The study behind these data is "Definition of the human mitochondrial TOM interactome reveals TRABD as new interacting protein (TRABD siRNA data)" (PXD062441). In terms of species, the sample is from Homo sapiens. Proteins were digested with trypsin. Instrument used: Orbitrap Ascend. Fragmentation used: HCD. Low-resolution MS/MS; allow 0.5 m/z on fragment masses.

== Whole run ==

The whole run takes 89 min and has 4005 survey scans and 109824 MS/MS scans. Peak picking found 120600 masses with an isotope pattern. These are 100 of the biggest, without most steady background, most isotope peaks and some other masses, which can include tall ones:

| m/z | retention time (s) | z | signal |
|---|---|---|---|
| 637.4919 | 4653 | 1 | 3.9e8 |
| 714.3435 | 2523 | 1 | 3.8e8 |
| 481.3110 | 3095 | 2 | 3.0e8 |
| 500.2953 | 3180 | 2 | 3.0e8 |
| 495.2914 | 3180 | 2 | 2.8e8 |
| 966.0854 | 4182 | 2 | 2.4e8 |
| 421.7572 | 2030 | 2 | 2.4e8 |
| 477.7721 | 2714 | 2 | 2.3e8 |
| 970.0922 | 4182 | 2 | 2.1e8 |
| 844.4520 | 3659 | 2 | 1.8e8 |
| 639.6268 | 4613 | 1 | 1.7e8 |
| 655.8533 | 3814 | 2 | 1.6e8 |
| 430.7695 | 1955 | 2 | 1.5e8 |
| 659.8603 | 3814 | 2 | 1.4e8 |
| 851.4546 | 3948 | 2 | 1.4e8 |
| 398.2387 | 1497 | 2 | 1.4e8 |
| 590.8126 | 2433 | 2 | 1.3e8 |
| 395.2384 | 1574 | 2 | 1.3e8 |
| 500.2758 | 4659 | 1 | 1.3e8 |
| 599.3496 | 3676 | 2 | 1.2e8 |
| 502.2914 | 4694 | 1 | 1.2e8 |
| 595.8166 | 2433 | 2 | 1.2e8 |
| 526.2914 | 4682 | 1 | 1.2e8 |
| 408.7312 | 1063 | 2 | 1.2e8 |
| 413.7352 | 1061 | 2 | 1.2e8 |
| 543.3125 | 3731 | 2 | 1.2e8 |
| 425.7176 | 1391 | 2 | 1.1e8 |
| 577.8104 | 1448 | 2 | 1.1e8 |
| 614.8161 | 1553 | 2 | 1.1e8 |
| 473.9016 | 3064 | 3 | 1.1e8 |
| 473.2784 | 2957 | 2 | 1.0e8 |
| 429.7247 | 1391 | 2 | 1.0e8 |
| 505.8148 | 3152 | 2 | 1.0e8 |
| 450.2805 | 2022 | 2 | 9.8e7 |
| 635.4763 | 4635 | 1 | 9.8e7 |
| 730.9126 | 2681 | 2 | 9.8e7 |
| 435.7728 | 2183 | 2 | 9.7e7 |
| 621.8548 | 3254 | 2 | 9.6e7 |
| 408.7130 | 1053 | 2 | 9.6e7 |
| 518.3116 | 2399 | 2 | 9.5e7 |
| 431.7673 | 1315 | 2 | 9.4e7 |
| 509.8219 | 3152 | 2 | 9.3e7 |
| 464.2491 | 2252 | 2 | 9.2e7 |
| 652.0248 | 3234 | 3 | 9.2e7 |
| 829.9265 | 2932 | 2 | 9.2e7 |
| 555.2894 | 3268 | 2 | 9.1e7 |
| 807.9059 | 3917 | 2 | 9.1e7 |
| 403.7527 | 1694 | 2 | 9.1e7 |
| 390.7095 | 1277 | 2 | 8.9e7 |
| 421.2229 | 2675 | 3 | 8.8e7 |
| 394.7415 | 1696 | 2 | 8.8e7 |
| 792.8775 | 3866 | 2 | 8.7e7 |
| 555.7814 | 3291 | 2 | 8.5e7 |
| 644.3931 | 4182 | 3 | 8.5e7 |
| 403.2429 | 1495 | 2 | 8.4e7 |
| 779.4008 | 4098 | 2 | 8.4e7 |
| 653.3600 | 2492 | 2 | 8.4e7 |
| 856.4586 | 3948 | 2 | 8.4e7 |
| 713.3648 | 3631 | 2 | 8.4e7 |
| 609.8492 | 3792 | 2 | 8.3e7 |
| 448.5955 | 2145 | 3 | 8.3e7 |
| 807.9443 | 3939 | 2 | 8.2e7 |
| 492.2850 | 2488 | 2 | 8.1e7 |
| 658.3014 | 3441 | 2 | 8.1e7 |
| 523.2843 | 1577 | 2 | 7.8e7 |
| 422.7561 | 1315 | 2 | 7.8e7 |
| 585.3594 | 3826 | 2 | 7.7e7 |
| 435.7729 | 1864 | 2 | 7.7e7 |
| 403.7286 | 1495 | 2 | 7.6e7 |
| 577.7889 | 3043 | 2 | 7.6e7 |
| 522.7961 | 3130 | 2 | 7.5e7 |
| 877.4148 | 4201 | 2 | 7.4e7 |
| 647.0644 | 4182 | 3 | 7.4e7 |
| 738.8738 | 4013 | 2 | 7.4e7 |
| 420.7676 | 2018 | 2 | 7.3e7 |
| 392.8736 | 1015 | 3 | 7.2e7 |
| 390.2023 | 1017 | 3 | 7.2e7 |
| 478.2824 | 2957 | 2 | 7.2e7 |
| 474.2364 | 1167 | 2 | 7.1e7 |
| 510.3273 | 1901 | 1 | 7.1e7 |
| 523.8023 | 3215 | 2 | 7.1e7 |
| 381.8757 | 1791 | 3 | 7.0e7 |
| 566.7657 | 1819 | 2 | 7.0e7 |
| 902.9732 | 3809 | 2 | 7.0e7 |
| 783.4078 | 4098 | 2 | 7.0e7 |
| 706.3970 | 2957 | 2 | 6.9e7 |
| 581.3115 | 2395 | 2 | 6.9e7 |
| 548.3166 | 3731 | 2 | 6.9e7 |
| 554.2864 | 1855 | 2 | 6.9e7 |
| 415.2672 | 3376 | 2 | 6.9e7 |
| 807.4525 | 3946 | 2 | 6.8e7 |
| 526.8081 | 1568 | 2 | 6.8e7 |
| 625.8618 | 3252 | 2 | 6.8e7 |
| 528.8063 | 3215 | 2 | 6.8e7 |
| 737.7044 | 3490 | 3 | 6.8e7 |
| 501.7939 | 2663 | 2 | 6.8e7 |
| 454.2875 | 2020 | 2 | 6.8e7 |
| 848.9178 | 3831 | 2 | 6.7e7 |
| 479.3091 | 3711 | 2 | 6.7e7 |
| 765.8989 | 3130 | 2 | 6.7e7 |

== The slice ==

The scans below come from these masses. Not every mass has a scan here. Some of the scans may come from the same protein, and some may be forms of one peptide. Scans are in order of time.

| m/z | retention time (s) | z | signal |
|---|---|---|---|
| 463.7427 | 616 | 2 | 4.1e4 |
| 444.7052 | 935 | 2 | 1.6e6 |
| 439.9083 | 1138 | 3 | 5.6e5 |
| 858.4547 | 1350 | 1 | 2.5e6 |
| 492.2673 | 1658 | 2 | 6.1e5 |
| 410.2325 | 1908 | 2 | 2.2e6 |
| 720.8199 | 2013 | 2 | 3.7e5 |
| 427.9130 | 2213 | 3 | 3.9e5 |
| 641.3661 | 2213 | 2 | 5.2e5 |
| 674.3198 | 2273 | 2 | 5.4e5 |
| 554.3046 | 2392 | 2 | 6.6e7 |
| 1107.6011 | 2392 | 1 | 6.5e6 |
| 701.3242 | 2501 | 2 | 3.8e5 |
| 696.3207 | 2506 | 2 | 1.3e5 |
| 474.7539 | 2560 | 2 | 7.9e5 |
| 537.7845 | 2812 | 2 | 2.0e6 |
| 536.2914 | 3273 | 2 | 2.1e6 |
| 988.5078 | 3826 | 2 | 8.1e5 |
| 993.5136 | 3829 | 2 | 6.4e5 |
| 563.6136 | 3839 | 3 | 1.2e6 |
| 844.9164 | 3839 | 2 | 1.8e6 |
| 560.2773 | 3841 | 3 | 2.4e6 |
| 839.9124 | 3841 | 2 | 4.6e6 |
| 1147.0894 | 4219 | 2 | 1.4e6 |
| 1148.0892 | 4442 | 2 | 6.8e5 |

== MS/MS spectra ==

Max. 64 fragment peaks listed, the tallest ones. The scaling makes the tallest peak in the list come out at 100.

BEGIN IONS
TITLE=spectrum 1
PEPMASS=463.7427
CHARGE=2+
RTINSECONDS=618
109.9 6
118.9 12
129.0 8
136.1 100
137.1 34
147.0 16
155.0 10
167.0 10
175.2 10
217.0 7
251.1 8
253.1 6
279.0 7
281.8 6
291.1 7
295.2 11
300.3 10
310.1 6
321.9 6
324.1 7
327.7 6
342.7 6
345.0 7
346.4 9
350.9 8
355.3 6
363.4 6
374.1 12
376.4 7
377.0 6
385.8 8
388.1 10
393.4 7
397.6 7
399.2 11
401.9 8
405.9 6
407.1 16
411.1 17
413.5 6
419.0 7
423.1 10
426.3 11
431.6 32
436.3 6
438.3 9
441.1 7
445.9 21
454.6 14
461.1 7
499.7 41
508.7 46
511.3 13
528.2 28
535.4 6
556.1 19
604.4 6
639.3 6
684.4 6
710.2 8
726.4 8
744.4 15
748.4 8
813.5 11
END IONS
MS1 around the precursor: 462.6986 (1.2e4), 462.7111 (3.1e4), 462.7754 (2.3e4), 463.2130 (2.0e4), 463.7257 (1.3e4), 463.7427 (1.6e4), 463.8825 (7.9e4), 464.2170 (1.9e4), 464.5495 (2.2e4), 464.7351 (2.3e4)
Ion assignments: 109.9 is immonium H | 175.2 is y1 | 253.1 is b2-NH3 | 399.2 is y3 or b3 | 407.1 is y6++ | 454.6 is precursor-H2O++ | 511.3 is b4-NH3 or y4-NH3 | 528.2 is y4 or b4 | 639.3 is y5-H2O | 813.5 is y6
Match: LREEHSR (more likely than not); IRESFM[+15.9949]K (less likely)
Different peptides fit this precursor.
Protein: Envoplakin (EVPL, Q92817), if the peptide is right

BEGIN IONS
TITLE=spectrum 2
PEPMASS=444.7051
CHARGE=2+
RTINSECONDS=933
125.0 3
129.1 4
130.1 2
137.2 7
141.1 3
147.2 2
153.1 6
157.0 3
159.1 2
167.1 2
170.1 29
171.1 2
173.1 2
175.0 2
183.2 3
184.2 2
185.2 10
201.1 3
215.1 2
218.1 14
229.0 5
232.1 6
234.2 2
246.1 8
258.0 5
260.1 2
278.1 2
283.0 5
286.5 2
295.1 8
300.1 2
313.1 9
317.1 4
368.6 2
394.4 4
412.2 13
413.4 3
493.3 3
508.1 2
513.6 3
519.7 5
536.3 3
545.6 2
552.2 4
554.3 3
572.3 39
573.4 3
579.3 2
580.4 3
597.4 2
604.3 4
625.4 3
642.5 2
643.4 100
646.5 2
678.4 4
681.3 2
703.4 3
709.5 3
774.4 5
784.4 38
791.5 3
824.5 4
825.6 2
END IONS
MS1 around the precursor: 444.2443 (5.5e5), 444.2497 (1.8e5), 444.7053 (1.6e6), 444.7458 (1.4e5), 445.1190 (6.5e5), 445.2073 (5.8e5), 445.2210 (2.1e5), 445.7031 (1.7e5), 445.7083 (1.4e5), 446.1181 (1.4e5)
Ion assignments: 167.1 is y1-H2O | 185.2 is y1 | 218.1 is a2 | 229.0 is b2-NH3 | 246.1 is b2 | 300.1 is b3-NH3 | 313.1 is y2 | 317.1 is b3 | 412.2 is y3 | 413.4 is y3 isotope | 554.3 is y4-H2O | 572.3 is y4 | 573.4 is y4 isotope | 643.4 is y5 | 774.4 is y6
Match: NMAC[+57.0215]VQR[+10.0083] (almost certain)
Protein: Transgelin-2 (TAGLN2, P37802)

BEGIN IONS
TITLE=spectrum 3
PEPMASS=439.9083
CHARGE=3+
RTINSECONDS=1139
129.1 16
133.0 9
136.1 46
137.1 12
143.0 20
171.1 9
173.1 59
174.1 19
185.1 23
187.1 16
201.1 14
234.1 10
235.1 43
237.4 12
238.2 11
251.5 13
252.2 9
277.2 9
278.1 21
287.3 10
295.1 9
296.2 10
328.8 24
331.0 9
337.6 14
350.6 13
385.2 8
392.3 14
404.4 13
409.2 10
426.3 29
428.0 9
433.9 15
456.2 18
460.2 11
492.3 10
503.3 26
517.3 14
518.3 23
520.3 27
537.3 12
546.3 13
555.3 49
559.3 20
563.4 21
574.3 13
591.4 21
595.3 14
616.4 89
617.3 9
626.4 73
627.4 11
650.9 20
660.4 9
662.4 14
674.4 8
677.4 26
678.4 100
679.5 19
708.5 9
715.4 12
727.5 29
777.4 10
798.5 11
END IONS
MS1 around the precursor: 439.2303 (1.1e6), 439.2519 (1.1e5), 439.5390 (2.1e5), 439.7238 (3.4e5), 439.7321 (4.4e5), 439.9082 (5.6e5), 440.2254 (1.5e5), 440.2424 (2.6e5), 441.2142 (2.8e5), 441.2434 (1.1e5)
Ion assignments: 185.1 is y1 | 277.2 is b2-H2O | 296.2 is b5++ | 392.3 is b3 | 409.2 is y3-NH3 | 426.3 is y3 | 492.3 is a4 | 503.3 is b4-NH3 or y9-H2O++ | 520.3 is b4 | 537.3 is y4-H2O | 555.3 is y4 | 591.4 is b5 | 595.3 is y10++ | 626.4 is y5 | 627.4 is y5 isotope | 674.4 is b6-H2O | 727.5 is y6 | 798.5 is y7
Match: QR[+10.0083]PQATAEQIR[+10.0083] (almost certain)
Protein: Ubiquitin-associated protein 2-like (UBAP2L, Q14157)

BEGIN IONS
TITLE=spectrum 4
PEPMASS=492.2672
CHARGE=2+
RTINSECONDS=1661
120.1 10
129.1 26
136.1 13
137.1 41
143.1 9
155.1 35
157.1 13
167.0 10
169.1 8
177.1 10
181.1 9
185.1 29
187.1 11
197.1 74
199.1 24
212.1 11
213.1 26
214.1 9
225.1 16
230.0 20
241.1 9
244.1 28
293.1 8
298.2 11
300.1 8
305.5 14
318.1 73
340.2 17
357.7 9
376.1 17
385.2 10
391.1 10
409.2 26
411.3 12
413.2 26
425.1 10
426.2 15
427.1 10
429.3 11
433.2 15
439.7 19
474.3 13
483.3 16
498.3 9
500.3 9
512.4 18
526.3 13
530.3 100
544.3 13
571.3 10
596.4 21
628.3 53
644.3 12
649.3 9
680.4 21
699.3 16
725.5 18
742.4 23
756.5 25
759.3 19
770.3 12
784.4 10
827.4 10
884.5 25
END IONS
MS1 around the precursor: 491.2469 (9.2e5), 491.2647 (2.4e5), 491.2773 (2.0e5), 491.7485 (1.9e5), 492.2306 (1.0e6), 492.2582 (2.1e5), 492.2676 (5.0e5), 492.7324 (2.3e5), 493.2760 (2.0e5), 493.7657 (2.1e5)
Ion assignments: 120.1 is immonium F | 129.1 is a2 | 157.1 is b2 | 185.1 is y1 | 411.3 is y3-H2O | 413.2 is b6 | 429.3 is y3 | 500.3 is y4 | 571.3 is y5 | 628.3 is y6 | 699.3 is y7 | 756.5 is y8 | 827.4 is y9 | 884.5 is y10
Match: VGAGAGAAPFR[+10.0083] (almost certain)
Protein: RNA-binding protein 15 (RBM15, Q96T37)

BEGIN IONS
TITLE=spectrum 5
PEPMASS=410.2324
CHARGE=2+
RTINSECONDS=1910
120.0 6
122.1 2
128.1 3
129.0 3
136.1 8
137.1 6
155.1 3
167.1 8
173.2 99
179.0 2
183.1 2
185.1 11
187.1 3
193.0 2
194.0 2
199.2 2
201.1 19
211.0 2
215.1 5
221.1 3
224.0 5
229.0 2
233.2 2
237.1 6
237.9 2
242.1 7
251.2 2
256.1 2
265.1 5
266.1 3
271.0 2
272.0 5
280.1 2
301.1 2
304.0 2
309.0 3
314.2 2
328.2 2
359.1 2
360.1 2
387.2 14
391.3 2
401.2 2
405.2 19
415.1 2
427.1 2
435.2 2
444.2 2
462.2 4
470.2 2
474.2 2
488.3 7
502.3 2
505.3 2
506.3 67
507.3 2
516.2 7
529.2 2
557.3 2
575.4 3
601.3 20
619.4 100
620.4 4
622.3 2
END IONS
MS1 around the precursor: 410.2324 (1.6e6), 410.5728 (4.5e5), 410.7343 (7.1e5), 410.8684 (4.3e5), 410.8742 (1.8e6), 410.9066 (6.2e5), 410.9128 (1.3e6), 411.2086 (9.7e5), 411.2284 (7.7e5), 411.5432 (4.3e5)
Ion assignments: 136.1 is immonium Y | 167.1 is y1-H2O | 173.2 is a2 | 183.1 is b2-H2O | 185.1 is y1 | 201.1 is b2 | 242.1 is y2 | 314.2 is b3 | 387.2 is y3-H2O | 405.2 is y3 | 488.3 is y4-H2O | 506.3 is y4 | 507.3 is y4 isotope | 601.3 is y5-H2O | 619.4 is y5 | 620.4 is y5 isotope
Match: SLLTYGR[+10.0083] (almost certain)
Protein: Cytochrome b-c1 complex subunit 1, mitochondrial (UQCRC1, P31930)

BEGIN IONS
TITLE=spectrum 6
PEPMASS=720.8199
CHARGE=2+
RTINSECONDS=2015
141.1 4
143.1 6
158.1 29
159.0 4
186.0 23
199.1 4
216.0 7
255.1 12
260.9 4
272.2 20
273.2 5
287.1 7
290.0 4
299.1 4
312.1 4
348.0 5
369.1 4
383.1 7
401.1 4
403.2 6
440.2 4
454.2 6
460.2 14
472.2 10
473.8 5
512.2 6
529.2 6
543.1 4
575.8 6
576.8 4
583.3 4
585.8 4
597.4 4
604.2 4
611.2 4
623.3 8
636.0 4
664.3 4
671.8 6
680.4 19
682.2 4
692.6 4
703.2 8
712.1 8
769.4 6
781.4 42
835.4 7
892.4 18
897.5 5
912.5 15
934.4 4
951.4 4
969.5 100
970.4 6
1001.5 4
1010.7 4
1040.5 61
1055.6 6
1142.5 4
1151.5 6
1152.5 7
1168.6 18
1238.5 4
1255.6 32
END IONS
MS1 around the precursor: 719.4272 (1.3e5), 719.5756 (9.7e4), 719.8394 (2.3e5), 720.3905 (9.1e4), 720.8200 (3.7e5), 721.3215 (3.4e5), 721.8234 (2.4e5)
Ion assignments: 158.1 is a2 or y1-NH3 | 186.0 is b2 | 255.1 is b3-H2O | 272.2 is y2 | 273.2 is b3 | 383.1 is b4-H2O | 401.1 is b4 | 403.2 is y3 | 454.2 is b5-H2O | 460.2 is y4 | 472.2 is b5 | 512.2 is b6-NH3 | 529.2 is b6 | 623.3 is y5 | 680.4 is y6 | 781.4 is y7 | 912.5 is y8 | 951.4 is y9-H2O | 969.5 is y9 | 970.4 is y9 isotope | 1040.5 is y10 | 1152.5 is b12-NH3 | 1168.6 is y11 | 1255.6 is y12
Match: [+57.0215]-GASQAGMTGYGMPR (more likely than not)
Protein: Transgelin-2 (TAGLN2, P37802) (or a close relative), if the peptide is right

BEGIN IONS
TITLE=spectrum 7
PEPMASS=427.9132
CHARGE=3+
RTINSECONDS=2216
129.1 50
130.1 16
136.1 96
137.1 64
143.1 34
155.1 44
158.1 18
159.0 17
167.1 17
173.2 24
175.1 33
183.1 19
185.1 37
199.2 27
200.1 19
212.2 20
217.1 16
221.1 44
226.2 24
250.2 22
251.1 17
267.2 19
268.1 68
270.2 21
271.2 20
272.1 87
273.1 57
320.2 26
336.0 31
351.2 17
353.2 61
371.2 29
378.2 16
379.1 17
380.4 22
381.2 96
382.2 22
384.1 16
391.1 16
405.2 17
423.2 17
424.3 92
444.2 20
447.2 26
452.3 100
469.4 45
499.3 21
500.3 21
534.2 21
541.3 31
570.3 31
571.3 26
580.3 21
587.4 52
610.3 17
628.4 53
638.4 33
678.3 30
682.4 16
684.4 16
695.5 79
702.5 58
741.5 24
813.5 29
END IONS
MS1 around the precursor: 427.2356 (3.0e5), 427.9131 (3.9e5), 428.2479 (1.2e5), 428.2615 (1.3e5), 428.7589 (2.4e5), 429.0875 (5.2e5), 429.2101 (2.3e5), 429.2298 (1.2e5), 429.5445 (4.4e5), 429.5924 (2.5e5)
Ion assignments: 136.1 is immonium Y | 155.1 is y1 | 268.1 is b2 or y2 | 353.2 is a3 | 381.2 is b3 | 382.2 is b3 isotope | 424.3 is y4 | 452.3 is b4 | 580.3 is b5 | 587.4 is y5 | 695.5 is b6
Match: R[+10.0083]TIAQDYGVLK[+8.0142] (almost certain)
Protein: Peroxiredoxin-1 (PRDX1, Q06830)

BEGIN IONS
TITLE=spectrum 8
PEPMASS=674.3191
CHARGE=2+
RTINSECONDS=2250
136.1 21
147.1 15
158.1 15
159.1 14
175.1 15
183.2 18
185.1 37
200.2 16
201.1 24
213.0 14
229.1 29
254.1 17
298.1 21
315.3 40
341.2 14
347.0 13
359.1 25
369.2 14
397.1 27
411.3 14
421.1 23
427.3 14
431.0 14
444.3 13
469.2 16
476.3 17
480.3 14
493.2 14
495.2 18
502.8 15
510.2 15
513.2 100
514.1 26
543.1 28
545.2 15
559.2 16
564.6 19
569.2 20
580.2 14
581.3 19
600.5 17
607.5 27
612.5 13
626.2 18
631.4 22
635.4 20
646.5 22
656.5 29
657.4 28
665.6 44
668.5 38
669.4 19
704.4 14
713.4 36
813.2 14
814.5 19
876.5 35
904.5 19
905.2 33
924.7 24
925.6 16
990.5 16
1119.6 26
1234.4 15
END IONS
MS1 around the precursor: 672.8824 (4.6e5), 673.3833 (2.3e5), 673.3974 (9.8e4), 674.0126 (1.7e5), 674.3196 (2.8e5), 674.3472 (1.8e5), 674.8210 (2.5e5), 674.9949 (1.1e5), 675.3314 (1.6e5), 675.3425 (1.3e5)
Ion assignments: 136.1 is immonium Y | 201.1 is a2 | 229.1 is b2 | 298.1 is y2-NH3 | 315.3 is y2 | 444.3 is a4 | 495.2 is y4-H2O | 513.2 is y4 | 514.1 is y4 isotope | 626.2 is y5 | 635.4 is b5 | 665.6 is precursor-H2O++ | 704.4 is b6-H2O | 713.4 is y6 | 876.5 is y7 | 990.5 is y8 | 1119.6 is y9 | 1234.4 is y10
Match: IDENYSLPTC[+57.0215]K[+8.0142] (almost certain)
Protein: SEC23-interacting protein (SEC23IP, Q9Y6Y8)

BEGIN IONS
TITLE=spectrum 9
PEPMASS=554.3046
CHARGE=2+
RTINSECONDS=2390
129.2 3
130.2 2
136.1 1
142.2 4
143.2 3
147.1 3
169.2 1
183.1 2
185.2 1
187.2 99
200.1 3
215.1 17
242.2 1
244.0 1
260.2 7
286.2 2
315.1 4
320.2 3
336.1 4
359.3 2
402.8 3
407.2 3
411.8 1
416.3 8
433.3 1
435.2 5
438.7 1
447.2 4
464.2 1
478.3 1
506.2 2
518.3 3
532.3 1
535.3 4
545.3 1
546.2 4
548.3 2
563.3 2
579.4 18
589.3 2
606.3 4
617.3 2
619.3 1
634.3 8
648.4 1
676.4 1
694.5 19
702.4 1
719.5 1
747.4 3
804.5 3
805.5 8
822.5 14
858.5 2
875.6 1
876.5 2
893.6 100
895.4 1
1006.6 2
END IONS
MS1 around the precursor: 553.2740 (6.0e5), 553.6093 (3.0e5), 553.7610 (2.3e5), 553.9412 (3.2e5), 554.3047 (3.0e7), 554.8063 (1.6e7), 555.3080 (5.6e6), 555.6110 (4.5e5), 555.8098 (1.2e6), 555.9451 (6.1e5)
Ion assignments: 129.2 is y1-H2O | 147.1 is y1 | 187.2 is a2 | 215.1 is b2 | 260.2 is y2 | 286.2 is b3 | 359.3 is y3 | 402.8 is y7-H2O++ | 416.3 is y4 | 447.2 is y8++ | 579.4 is y5 | 694.5 is y6 | 804.5 is y7-H2O | 805.5 is y7-NH3 | 822.5 is y7 | 876.5 is y8-NH3 | 893.6 is y8
Match: TIAQDYGVLK (almost certain)
Protein: Peroxiredoxin-1 (PRDX1, Q06830)

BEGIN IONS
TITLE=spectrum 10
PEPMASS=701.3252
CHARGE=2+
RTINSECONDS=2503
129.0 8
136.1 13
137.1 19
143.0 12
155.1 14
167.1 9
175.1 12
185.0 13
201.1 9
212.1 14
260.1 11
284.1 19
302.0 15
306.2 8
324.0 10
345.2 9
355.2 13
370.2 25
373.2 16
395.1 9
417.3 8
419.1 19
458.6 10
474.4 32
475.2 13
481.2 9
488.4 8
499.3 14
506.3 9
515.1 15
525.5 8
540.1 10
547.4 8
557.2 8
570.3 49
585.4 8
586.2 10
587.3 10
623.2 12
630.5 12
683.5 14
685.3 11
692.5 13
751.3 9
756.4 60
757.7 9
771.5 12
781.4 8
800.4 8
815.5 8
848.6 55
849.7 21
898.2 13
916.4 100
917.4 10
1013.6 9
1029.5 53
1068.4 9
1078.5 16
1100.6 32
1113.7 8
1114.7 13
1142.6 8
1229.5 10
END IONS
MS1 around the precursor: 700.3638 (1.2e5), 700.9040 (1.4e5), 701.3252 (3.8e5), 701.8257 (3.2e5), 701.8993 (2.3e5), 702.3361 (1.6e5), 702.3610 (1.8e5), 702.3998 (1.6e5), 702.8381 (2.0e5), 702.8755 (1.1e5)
Ion assignments: 155.1 is b2-H2O | 167.1 is y1-H2O | 185.0 is y1 | 284.1 is b3-H2O | 302.0 is b3 | 345.2 is a4 | 355.2 is b4-H2O | 370.2 is y3 | 373.2 is b4 | 481.2 is y4-H2O | 499.3 is y4 | 570.3 is y5 | 692.5 is precursor-H2O++ | 756.4 is y6 | 916.4 is y7 | 917.4 is y7 isotope | 1029.5 is y8 | 1100.6 is y9 | 1229.5 is y10
Match: ATEALC[+57.0215]WAEGQR[+10.0083] (almost certain)
Protein: U3 small nucleolar RNA-associated protein 4 homolog (UTP4, Q969X6)

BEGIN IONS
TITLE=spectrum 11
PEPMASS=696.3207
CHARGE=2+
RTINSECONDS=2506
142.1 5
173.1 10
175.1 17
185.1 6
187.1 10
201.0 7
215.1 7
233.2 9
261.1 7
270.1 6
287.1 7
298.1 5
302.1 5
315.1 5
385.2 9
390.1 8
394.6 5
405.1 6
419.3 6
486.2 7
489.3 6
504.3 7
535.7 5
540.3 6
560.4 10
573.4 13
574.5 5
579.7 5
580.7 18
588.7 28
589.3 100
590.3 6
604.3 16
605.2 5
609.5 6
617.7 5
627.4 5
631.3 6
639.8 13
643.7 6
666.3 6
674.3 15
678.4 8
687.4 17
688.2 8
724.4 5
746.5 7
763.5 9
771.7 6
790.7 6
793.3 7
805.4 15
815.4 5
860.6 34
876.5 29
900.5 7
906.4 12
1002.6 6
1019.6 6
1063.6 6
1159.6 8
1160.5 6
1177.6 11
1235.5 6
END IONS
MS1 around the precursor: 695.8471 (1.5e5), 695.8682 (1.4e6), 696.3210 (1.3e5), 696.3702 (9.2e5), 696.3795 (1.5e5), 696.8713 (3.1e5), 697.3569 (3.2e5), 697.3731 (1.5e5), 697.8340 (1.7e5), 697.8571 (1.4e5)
Against scan 10, this peptide measures about 10.01 Da lighter. Shared peaks include that scan's b3. Shifted by that mass: scan 10's y1 to 175.1, y4 to 489.3, y5 to 560.4, y6 to 746.5, y7 to 906.4.
Ion assignments: 173.1 is b2 | 175.1 is y1 | 302.1 is b3 | 486.2 is b5 | 489.3 is y4 | 560.4 is y5 | 687.4 is precursor-H2O++ | 746.5 is y6 | 906.4 is y7 | 1002.6 is y8-NH3 | 1019.6 is y8
Match: ATEALC[+57.0215]WAEGQR (highly likely)
Protein: U3 small nucleolar RNA-associated protein 4 homolog (UTP4, Q969X6)

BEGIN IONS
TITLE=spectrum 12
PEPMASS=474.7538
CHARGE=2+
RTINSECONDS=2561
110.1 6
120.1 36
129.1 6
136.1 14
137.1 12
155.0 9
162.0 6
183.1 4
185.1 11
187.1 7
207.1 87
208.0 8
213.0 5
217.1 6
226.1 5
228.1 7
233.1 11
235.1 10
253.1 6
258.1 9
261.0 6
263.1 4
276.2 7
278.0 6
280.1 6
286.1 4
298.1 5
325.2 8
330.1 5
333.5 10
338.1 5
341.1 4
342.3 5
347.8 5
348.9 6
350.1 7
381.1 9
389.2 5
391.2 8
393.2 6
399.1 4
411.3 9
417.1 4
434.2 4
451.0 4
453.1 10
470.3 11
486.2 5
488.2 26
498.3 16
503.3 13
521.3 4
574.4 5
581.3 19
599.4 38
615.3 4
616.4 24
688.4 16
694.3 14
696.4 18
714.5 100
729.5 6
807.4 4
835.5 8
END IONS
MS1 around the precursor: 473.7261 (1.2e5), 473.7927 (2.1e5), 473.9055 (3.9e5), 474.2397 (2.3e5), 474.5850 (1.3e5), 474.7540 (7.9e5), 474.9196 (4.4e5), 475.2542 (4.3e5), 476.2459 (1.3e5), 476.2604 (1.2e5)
Ion assignments: 120.1 is immonium F | 185.1 is y1 | 207.1 is a2 | 217.1 is b2-H2O | 235.1 is b2 | 298.1 is y2 | 350.1 is b3 | 393.2 is y3-H2O | 411.3 is y3 | 498.3 is y4 | 581.3 is y5-H2O | 599.4 is y5 | 696.4 is y6-H2O | 714.5 is y6
Match: SFDTSLIR[+10.0083] (almost certain)
Protein: Renin receptor (ATP6AP2, O75787)

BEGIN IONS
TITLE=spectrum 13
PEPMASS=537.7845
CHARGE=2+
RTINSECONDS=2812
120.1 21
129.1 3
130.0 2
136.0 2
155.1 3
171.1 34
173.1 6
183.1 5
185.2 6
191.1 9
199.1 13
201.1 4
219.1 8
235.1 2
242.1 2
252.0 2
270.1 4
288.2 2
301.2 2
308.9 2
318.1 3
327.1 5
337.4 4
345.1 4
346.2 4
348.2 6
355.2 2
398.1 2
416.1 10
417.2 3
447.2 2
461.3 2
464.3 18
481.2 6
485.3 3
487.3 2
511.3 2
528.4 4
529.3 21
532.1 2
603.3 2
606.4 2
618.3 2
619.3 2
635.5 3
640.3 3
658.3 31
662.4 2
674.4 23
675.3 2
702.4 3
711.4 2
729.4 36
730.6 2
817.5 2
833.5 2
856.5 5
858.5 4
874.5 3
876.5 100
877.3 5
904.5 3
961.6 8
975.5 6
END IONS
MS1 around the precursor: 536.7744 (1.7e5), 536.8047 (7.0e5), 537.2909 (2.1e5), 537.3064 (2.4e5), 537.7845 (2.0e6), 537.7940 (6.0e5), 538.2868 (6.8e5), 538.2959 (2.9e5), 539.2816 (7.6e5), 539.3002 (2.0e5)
Ion assignments: 120.1 is immonium F | 171.1 is a2 | 185.2 is y1 | 199.1 is b2 | 327.1 is y2-H2O | 345.1 is y2 | 346.2 is b3 | 416.1 is y3 | 511.3 is y4-H2O | 529.3 is y4 | 640.3 is y5-H2O | 658.3 is y5 | 711.4 is y6-H2O | 729.4 is y6 | 730.6 is y6 isotope | 876.5 is y7 | 877.3 is y7 isotope | 975.5 is y8
Match: VVFAELAC[+57.0215]R[+10.0083] (almost certain)
Protein: ATP-binding cassette sub-family F member 1 (ABCF1, Q8NE71)

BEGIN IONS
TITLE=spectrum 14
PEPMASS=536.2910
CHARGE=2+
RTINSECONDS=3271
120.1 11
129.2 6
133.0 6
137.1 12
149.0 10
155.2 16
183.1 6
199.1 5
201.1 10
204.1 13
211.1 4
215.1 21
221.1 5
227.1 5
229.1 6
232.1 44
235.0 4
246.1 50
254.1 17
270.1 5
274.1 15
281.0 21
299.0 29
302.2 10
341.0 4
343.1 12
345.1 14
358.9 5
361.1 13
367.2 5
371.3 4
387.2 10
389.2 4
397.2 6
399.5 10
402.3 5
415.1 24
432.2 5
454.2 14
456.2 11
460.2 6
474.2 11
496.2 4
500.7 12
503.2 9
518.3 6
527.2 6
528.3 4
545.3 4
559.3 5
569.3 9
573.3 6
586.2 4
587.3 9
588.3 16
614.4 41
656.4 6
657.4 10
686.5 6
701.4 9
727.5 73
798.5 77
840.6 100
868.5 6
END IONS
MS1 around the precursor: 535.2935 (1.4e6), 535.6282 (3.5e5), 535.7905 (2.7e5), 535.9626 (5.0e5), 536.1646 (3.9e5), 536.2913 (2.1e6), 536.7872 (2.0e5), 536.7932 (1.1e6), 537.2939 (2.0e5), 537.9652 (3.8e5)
Ion assignments: 137.1 is y1-H2O | 155.2 is y1 | 204.1 is a2 | 232.1 is b2 | 254.1 is y2 | 345.1 is b3 | 367.2 is y3 | 454.2 is y4 | 500.7 is y8++ | 614.4 is y5 | 727.5 is y6 | 840.6 is y7
Match: AC[+57.0215]LLC[+57.0215]SLVK[+8.0142] (almost certain)
Protein: Transcription elongation factor SPT4 (SUPT4H1, P63272)

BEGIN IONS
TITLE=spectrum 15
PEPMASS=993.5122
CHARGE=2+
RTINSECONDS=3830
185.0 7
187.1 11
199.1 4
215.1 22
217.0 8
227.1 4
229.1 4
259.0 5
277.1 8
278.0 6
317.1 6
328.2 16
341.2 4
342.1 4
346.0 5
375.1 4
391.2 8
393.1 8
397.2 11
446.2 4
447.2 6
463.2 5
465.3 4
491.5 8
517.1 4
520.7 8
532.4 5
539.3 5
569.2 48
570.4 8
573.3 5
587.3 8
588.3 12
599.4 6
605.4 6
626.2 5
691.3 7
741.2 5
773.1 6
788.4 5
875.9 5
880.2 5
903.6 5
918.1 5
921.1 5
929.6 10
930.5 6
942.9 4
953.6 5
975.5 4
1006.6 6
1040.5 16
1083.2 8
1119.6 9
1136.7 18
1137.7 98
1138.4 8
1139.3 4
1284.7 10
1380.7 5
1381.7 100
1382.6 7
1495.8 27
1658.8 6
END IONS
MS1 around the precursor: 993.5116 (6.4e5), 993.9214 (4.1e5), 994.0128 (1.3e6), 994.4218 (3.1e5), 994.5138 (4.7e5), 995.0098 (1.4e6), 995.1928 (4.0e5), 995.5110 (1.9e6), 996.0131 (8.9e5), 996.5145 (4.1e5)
Ion assignments: 185.0 is y1 | 187.1 is a2 | 215.1 is b2 | 328.2 is b3 | 397.2 is y3 | 491.5 is b4 | 520.7 is y9++ | 569.2 is y10++ | 587.3 is b5-H2O | 588.3 is b5-NH3 | 599.4 is y5 | 605.4 is b5 | 691.3 is y12++ | 929.6 is b8-NH3 | 930.5 is b8-NH3 isotope | 1040.5 is y9 | 1119.6 is y10-H2O | 1137.7 is y10 | 1284.7 is y11 | 1381.7 is y12 | 1382.6 is y12 isotope | 1495.8 is y13 | 1658.8 is y14
Match: TLLYNPFPPTNESDVIR[+10.0083] (almost certain)
Protein: U3 small nucleolar RNA-associated protein 4 homolog (UTP4, Q969X6)

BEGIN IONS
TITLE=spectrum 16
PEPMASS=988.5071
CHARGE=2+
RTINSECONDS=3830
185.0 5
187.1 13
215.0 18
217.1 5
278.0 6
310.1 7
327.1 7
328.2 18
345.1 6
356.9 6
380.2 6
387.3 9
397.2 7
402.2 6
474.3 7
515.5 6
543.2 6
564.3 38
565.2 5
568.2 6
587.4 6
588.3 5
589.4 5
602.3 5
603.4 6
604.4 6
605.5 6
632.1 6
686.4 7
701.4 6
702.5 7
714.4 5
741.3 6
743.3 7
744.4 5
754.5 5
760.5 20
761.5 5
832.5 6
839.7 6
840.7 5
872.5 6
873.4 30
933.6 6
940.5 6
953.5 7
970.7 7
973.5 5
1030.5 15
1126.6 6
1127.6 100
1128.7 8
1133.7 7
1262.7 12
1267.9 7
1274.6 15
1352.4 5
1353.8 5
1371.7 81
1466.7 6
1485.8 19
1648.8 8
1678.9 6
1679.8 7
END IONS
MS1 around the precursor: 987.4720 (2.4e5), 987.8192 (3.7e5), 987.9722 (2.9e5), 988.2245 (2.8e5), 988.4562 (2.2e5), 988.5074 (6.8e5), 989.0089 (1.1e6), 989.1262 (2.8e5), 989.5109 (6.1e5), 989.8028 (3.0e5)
Relative to scan 15, this peptide measures about 10.01 Da lighter. Recurring here: that scan's b2 and b3. Shifted by that mass, divided by the ion's charge: scan 15's y3 to 387.3, y9 to 1030.5, y10 to 1127.6, y10++ to 564.3, y11 to 1274.6.
Ion assignments: 187.1 is a2 | 215.0 is b2 | 310.1 is b3-H2O | 328.2 is b3 | 387.3 is y3 | 474.3 is b4-NH3 | 564.3 is y10++ | 587.4 is b5-H2O | 686.4 is y12++ | 701.4 is y6-NH3 | 702.5 is b6 | 743.3 is y13++ | 933.6 is y8 | 1030.5 is y9 | 1126.6 is b10-H2O | 1127.6 is y10 | 1128.7 is y10 isotope | 1274.6 is y11 | 1353.8 is y12-H2O | 1371.7 is y12 | 1485.8 is y13 | 1648.8 is y14
Match: TLLYNPFPPTNESDVIR (almost certain)
Protein: U3 small nucleolar RNA-associated protein 4 homolog (UTP4, Q969X6)

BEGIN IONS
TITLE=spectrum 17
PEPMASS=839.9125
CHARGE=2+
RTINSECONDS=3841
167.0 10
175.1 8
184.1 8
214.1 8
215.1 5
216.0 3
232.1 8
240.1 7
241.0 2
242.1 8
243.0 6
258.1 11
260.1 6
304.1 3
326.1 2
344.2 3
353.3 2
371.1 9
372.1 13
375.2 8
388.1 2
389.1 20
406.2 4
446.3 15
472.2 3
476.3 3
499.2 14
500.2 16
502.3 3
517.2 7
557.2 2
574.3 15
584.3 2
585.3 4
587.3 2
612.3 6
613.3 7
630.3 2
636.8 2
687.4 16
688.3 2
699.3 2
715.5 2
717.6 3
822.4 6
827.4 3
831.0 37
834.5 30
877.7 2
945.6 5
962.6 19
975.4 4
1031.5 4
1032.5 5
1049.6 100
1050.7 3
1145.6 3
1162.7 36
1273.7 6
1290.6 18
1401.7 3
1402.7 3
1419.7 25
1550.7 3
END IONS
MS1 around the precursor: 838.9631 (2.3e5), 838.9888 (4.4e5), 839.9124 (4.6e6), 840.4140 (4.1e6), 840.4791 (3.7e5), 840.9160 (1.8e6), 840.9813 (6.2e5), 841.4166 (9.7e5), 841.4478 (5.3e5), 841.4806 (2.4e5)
Ion assignments: 175.1 is y1 | 232.1 is a2 | 242.1 is b2-H2O | 260.1 is b2 | 304.1 is y2 | 371.1 is b3-H2O | 372.1 is b3-NH3 | 375.2 is y3 | 389.1 is b3 | 446.3 is y4 | 499.2 is b4-H2O | 500.2 is b4-NH3 | 517.2 is b4 | 557.2 is y5-NH3 | 574.3 is y5 | 612.3 is b5-H2O | 613.3 is b5-NH3 | 630.3 is b5 | 687.4 is y6 | 688.3 is y6 isotope | 699.3 is b6-H2O | 827.4 is b7-H2O | 831.0 is precursor-H2O++ | 834.5 is y7 | 945.6 is y8-NH3 | 962.6 is y8 | 975.4 is b8-NH3 | 1031.5 is y9-H2O | 1032.5 is y9-NH3 | 1049.6 is y9 | 1050.7 is y9 isotope | 1145.6 is y10-NH3 | 1162.7 is y10 | 1273.7 is y11-NH3 | 1290.6 is y11 | 1401.7 is y12-H2O | 1419.7 is y12 | 1550.7 is y13
Match: QMEQISQFLQAAER (almost certain)
Protein: Transgelin-2 (TAGLN2, P37802)

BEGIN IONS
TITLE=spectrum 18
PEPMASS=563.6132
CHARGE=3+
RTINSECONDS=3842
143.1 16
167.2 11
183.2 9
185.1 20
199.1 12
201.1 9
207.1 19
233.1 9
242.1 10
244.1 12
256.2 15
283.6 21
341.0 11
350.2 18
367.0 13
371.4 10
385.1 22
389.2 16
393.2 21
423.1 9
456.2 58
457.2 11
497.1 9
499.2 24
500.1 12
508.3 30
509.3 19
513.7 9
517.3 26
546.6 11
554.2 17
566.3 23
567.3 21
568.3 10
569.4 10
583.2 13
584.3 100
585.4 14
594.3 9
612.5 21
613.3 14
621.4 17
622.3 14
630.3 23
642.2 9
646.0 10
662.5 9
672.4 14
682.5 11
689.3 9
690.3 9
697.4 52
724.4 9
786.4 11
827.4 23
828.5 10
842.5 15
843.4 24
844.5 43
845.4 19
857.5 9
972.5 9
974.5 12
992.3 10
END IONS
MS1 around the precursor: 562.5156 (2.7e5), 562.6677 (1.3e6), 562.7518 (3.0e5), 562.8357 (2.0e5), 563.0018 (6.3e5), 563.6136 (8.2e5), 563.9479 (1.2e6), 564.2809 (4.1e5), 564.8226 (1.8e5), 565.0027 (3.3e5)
Compared with scan 17, this peptide measures about 10.01 Da heavier. Recurring here: scan 17's b3, b4 and b5. Shifted by that mass: scan 17's y1 to 185.1, y3 to 385.1, y4 to 456.2, y5 to 584.3, y6 to 697.4.
Ion assignments: 167.2 is y1-H2O | 185.1 is y1 | 242.1 is b2-H2O | 385.1 is y3 | 389.2 is b3 | 423.1 is b7++ or y7++ | 456.2 is y4 | 457.2 is y4 isotope | 497.1 is b8++ | 499.2 is b4-H2O | 517.3 is b4 | 584.3 is y5 | 585.4 is y5 isotope | 630.3 is b5 | 689.3 is a6 | 697.4 is y6 | 844.5 is y7 | 972.5 is y8 | 974.5 is b8-H2O
Match: QMEQISQFLQAAER[+10.0083] (almost certain)
Protein: Transgelin-2 (TAGLN2, P37802)

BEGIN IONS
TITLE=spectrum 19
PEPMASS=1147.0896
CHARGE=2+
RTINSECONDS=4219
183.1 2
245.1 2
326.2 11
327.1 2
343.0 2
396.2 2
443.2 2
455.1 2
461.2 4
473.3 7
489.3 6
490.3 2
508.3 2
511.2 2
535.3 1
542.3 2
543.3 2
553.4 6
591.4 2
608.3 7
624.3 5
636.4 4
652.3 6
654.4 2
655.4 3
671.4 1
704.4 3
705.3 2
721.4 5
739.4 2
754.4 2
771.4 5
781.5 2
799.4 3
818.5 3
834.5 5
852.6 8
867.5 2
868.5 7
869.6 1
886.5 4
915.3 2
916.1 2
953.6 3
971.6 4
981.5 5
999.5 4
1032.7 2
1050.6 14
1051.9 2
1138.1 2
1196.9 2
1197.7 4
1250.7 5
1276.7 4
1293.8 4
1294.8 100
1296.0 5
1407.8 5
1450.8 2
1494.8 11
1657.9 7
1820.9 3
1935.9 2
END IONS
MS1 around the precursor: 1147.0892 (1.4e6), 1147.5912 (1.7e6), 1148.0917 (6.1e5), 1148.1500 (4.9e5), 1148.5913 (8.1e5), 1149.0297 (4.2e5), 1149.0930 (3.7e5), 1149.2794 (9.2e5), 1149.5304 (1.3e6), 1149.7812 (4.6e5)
Ion assignments: 245.1 is b2 | 326.2 is y3-NH3 | 473.3 is b4 | 553.4 is y5 | 608.3 is a5 | 654.4 is y6 | 704.4 is y13++ | 771.4 is a6 | 799.4 is b6 | 834.5 is y8-H2O | 852.6 is y8 | 868.5 is b7-H2O | 869.6 is b7-H2O isotope | 886.5 is b7 | 953.6 is y9 | 971.6 is a8 | 981.5 is b8-H2O | 999.5 is b8 | 1032.7 is y10-H2O | 1050.6 is y10 | 1197.7 is y11 | 1276.7 is y12-H2O | 1294.8 is y12 | 1407.8 is y13 | 1494.8 is y14 | 1657.9 is y15 | 1935.9 is y17
Match: FPLDYYSIPFPTPTTPLTGR[+10.0083] (almost certain)
Protein: Ubiquitin-associated protein 2-like (UBAP2L, Q14157)

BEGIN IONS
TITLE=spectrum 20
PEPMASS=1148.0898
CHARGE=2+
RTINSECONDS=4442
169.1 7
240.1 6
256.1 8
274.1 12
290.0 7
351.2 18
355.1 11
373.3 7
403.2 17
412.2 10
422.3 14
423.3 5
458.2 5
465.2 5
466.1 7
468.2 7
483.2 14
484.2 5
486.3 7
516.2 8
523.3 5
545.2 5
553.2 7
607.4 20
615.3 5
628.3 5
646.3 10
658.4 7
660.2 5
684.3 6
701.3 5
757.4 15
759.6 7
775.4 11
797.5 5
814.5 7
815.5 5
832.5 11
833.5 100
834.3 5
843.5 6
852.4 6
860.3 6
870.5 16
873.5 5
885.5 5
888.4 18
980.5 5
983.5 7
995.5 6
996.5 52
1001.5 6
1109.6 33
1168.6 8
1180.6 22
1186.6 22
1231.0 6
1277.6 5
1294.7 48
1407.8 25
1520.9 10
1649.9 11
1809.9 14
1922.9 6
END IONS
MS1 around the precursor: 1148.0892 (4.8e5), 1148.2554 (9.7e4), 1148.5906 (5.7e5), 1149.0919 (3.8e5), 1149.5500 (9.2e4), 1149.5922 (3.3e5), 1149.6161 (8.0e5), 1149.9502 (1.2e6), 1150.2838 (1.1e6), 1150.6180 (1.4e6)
Ion assignments: 256.1 is b3-H2O | 274.1 is b3 | 351.2 is y3 | 355.1 is b4-H2O | 373.3 is b4 | 422.3 is y4 | 423.3 is y4 isotope | 458.2 is a5 | 468.2 is b5-H2O | 486.3 is b5 | 607.4 is y6 | 628.3 is b6-H2O | 646.3 is b6 | 757.4 is b7-H2O | 775.4 is b7 | 833.5 is y8 | 834.3 is y8 isotope | 860.3 is a8 | 870.5 is b8-H2O | 888.4 is b8 | 983.5 is b9-H2O | 996.5 is y9 | 1001.5 is b9 | 1109.6 is y10 | 1168.6 is b11-H2O | 1180.6 is y11 | 1186.6 is b11 | 1277.6 is y12-NH3 | 1294.7 is y12 | 1407.8 is y13 | 1520.9 is y14 | 1649.9 is y15 | 1809.9 is y16
Match: DGTVLC[+57.0215]ELINALYPEGQAPVK[+8.0142] (almost certain)
Protein: Transgelin-2 (TAGLN2, P37802)

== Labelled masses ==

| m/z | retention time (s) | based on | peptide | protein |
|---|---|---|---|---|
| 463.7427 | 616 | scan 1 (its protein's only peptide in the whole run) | LREEHSR (uncertain) | EVPL, if the peptide is right (rests on one peptide) |
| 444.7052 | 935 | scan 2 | NMAC[+57.0215]VQR[+10.0083] | TAGLN2 |
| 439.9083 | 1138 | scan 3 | QR[+10.0083]PQATAEQIR[+10.0083] | UBAP2L |
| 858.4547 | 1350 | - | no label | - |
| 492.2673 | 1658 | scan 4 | VGAGAGAAPFR[+10.0083] | RBM15 |
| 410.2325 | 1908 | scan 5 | SLLTYGR[+10.0083] | UQCRC1 |
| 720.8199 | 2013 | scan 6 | [+57.0215]-GASQAGMTGYGMPR (uncertain) | TAGLN2 (or a close relative), if the peptide is right |
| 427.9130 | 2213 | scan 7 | R[+10.0083]TIAQDYGVLK[+8.0142] | PRDX1 |
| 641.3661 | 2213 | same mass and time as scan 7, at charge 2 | R[+10.0083]TIAQDYGVLK[+8.0142] | PRDX1 |
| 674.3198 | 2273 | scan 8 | IDENYSLPTC[+57.0215]K[+8.0142] | SEC23IP |
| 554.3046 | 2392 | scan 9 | TIAQDYGVLK | PRDX1 |
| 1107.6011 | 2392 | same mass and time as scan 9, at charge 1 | TIAQDYGVLK | PRDX1 |
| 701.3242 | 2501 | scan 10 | ATEALC[+57.0215]WAEGQR[+10.0083] | UTP4 |
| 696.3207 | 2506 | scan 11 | ATEALC[+57.0215]WAEGQR | UTP4 |
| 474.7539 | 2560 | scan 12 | SFDTSLIR[+10.0083] | ATP6AP2 |
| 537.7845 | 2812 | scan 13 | VVFAELAC[+57.0215]R[+10.0083] | ABCF1 |
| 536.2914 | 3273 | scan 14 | AC[+57.0215]LLC[+57.0215]SLVK[+8.0142] | SUPT4H1 |
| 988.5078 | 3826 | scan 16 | TLLYNPFPPTNESDVIR | UTP4 |
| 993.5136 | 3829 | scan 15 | TLLYNPFPPTNESDVIR[+10.0083] | UTP4 |
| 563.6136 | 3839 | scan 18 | QMEQISQFLQAAER[+10.0083] | TAGLN2 |
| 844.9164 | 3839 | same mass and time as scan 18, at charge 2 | QMEQISQFLQAAER[+10.0083] | TAGLN2 |
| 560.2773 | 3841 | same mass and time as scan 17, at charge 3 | QMEQISQFLQAAER | TAGLN2 |
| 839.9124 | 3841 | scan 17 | QMEQISQFLQAAER | TAGLN2 |
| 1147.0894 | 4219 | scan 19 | FPLDYYSIPFPTPTTPLTGR[+10.0083] | UBAP2L |
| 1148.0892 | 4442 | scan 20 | DGTVLC[+57.0215]ELINALYPEGQAPVK[+8.0142] | TAGLN2 |

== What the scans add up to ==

- Scans 2, 17, 18 and 20: 3 peptides of Transgelin-2 (TAGLN2, P37802). These scans cover residues 58-78, 89-102 and 121-127 of its 199 residues. Scan 6 may belong here too.
- Scans 3 and 19: 2 peptides of Ubiquitin-associated protein 2-like (UBAP2L, Q14157). These scans cover residues 27-37 and 830-849 of its 1087 residues.
- Scans 7 and 9: 2 peptides of Peroxiredoxin-1 (PRDX1, Q06830). These scans cover residues 110-120 of its 199 residues.
- Scans 10, 11, 15 and 16: 2 peptides of U3 small nucleolar RNA-associated protein 4 homolog (UTP4, Q969X6). These scans cover residues 62-73 and 618-634 of its 686 residues.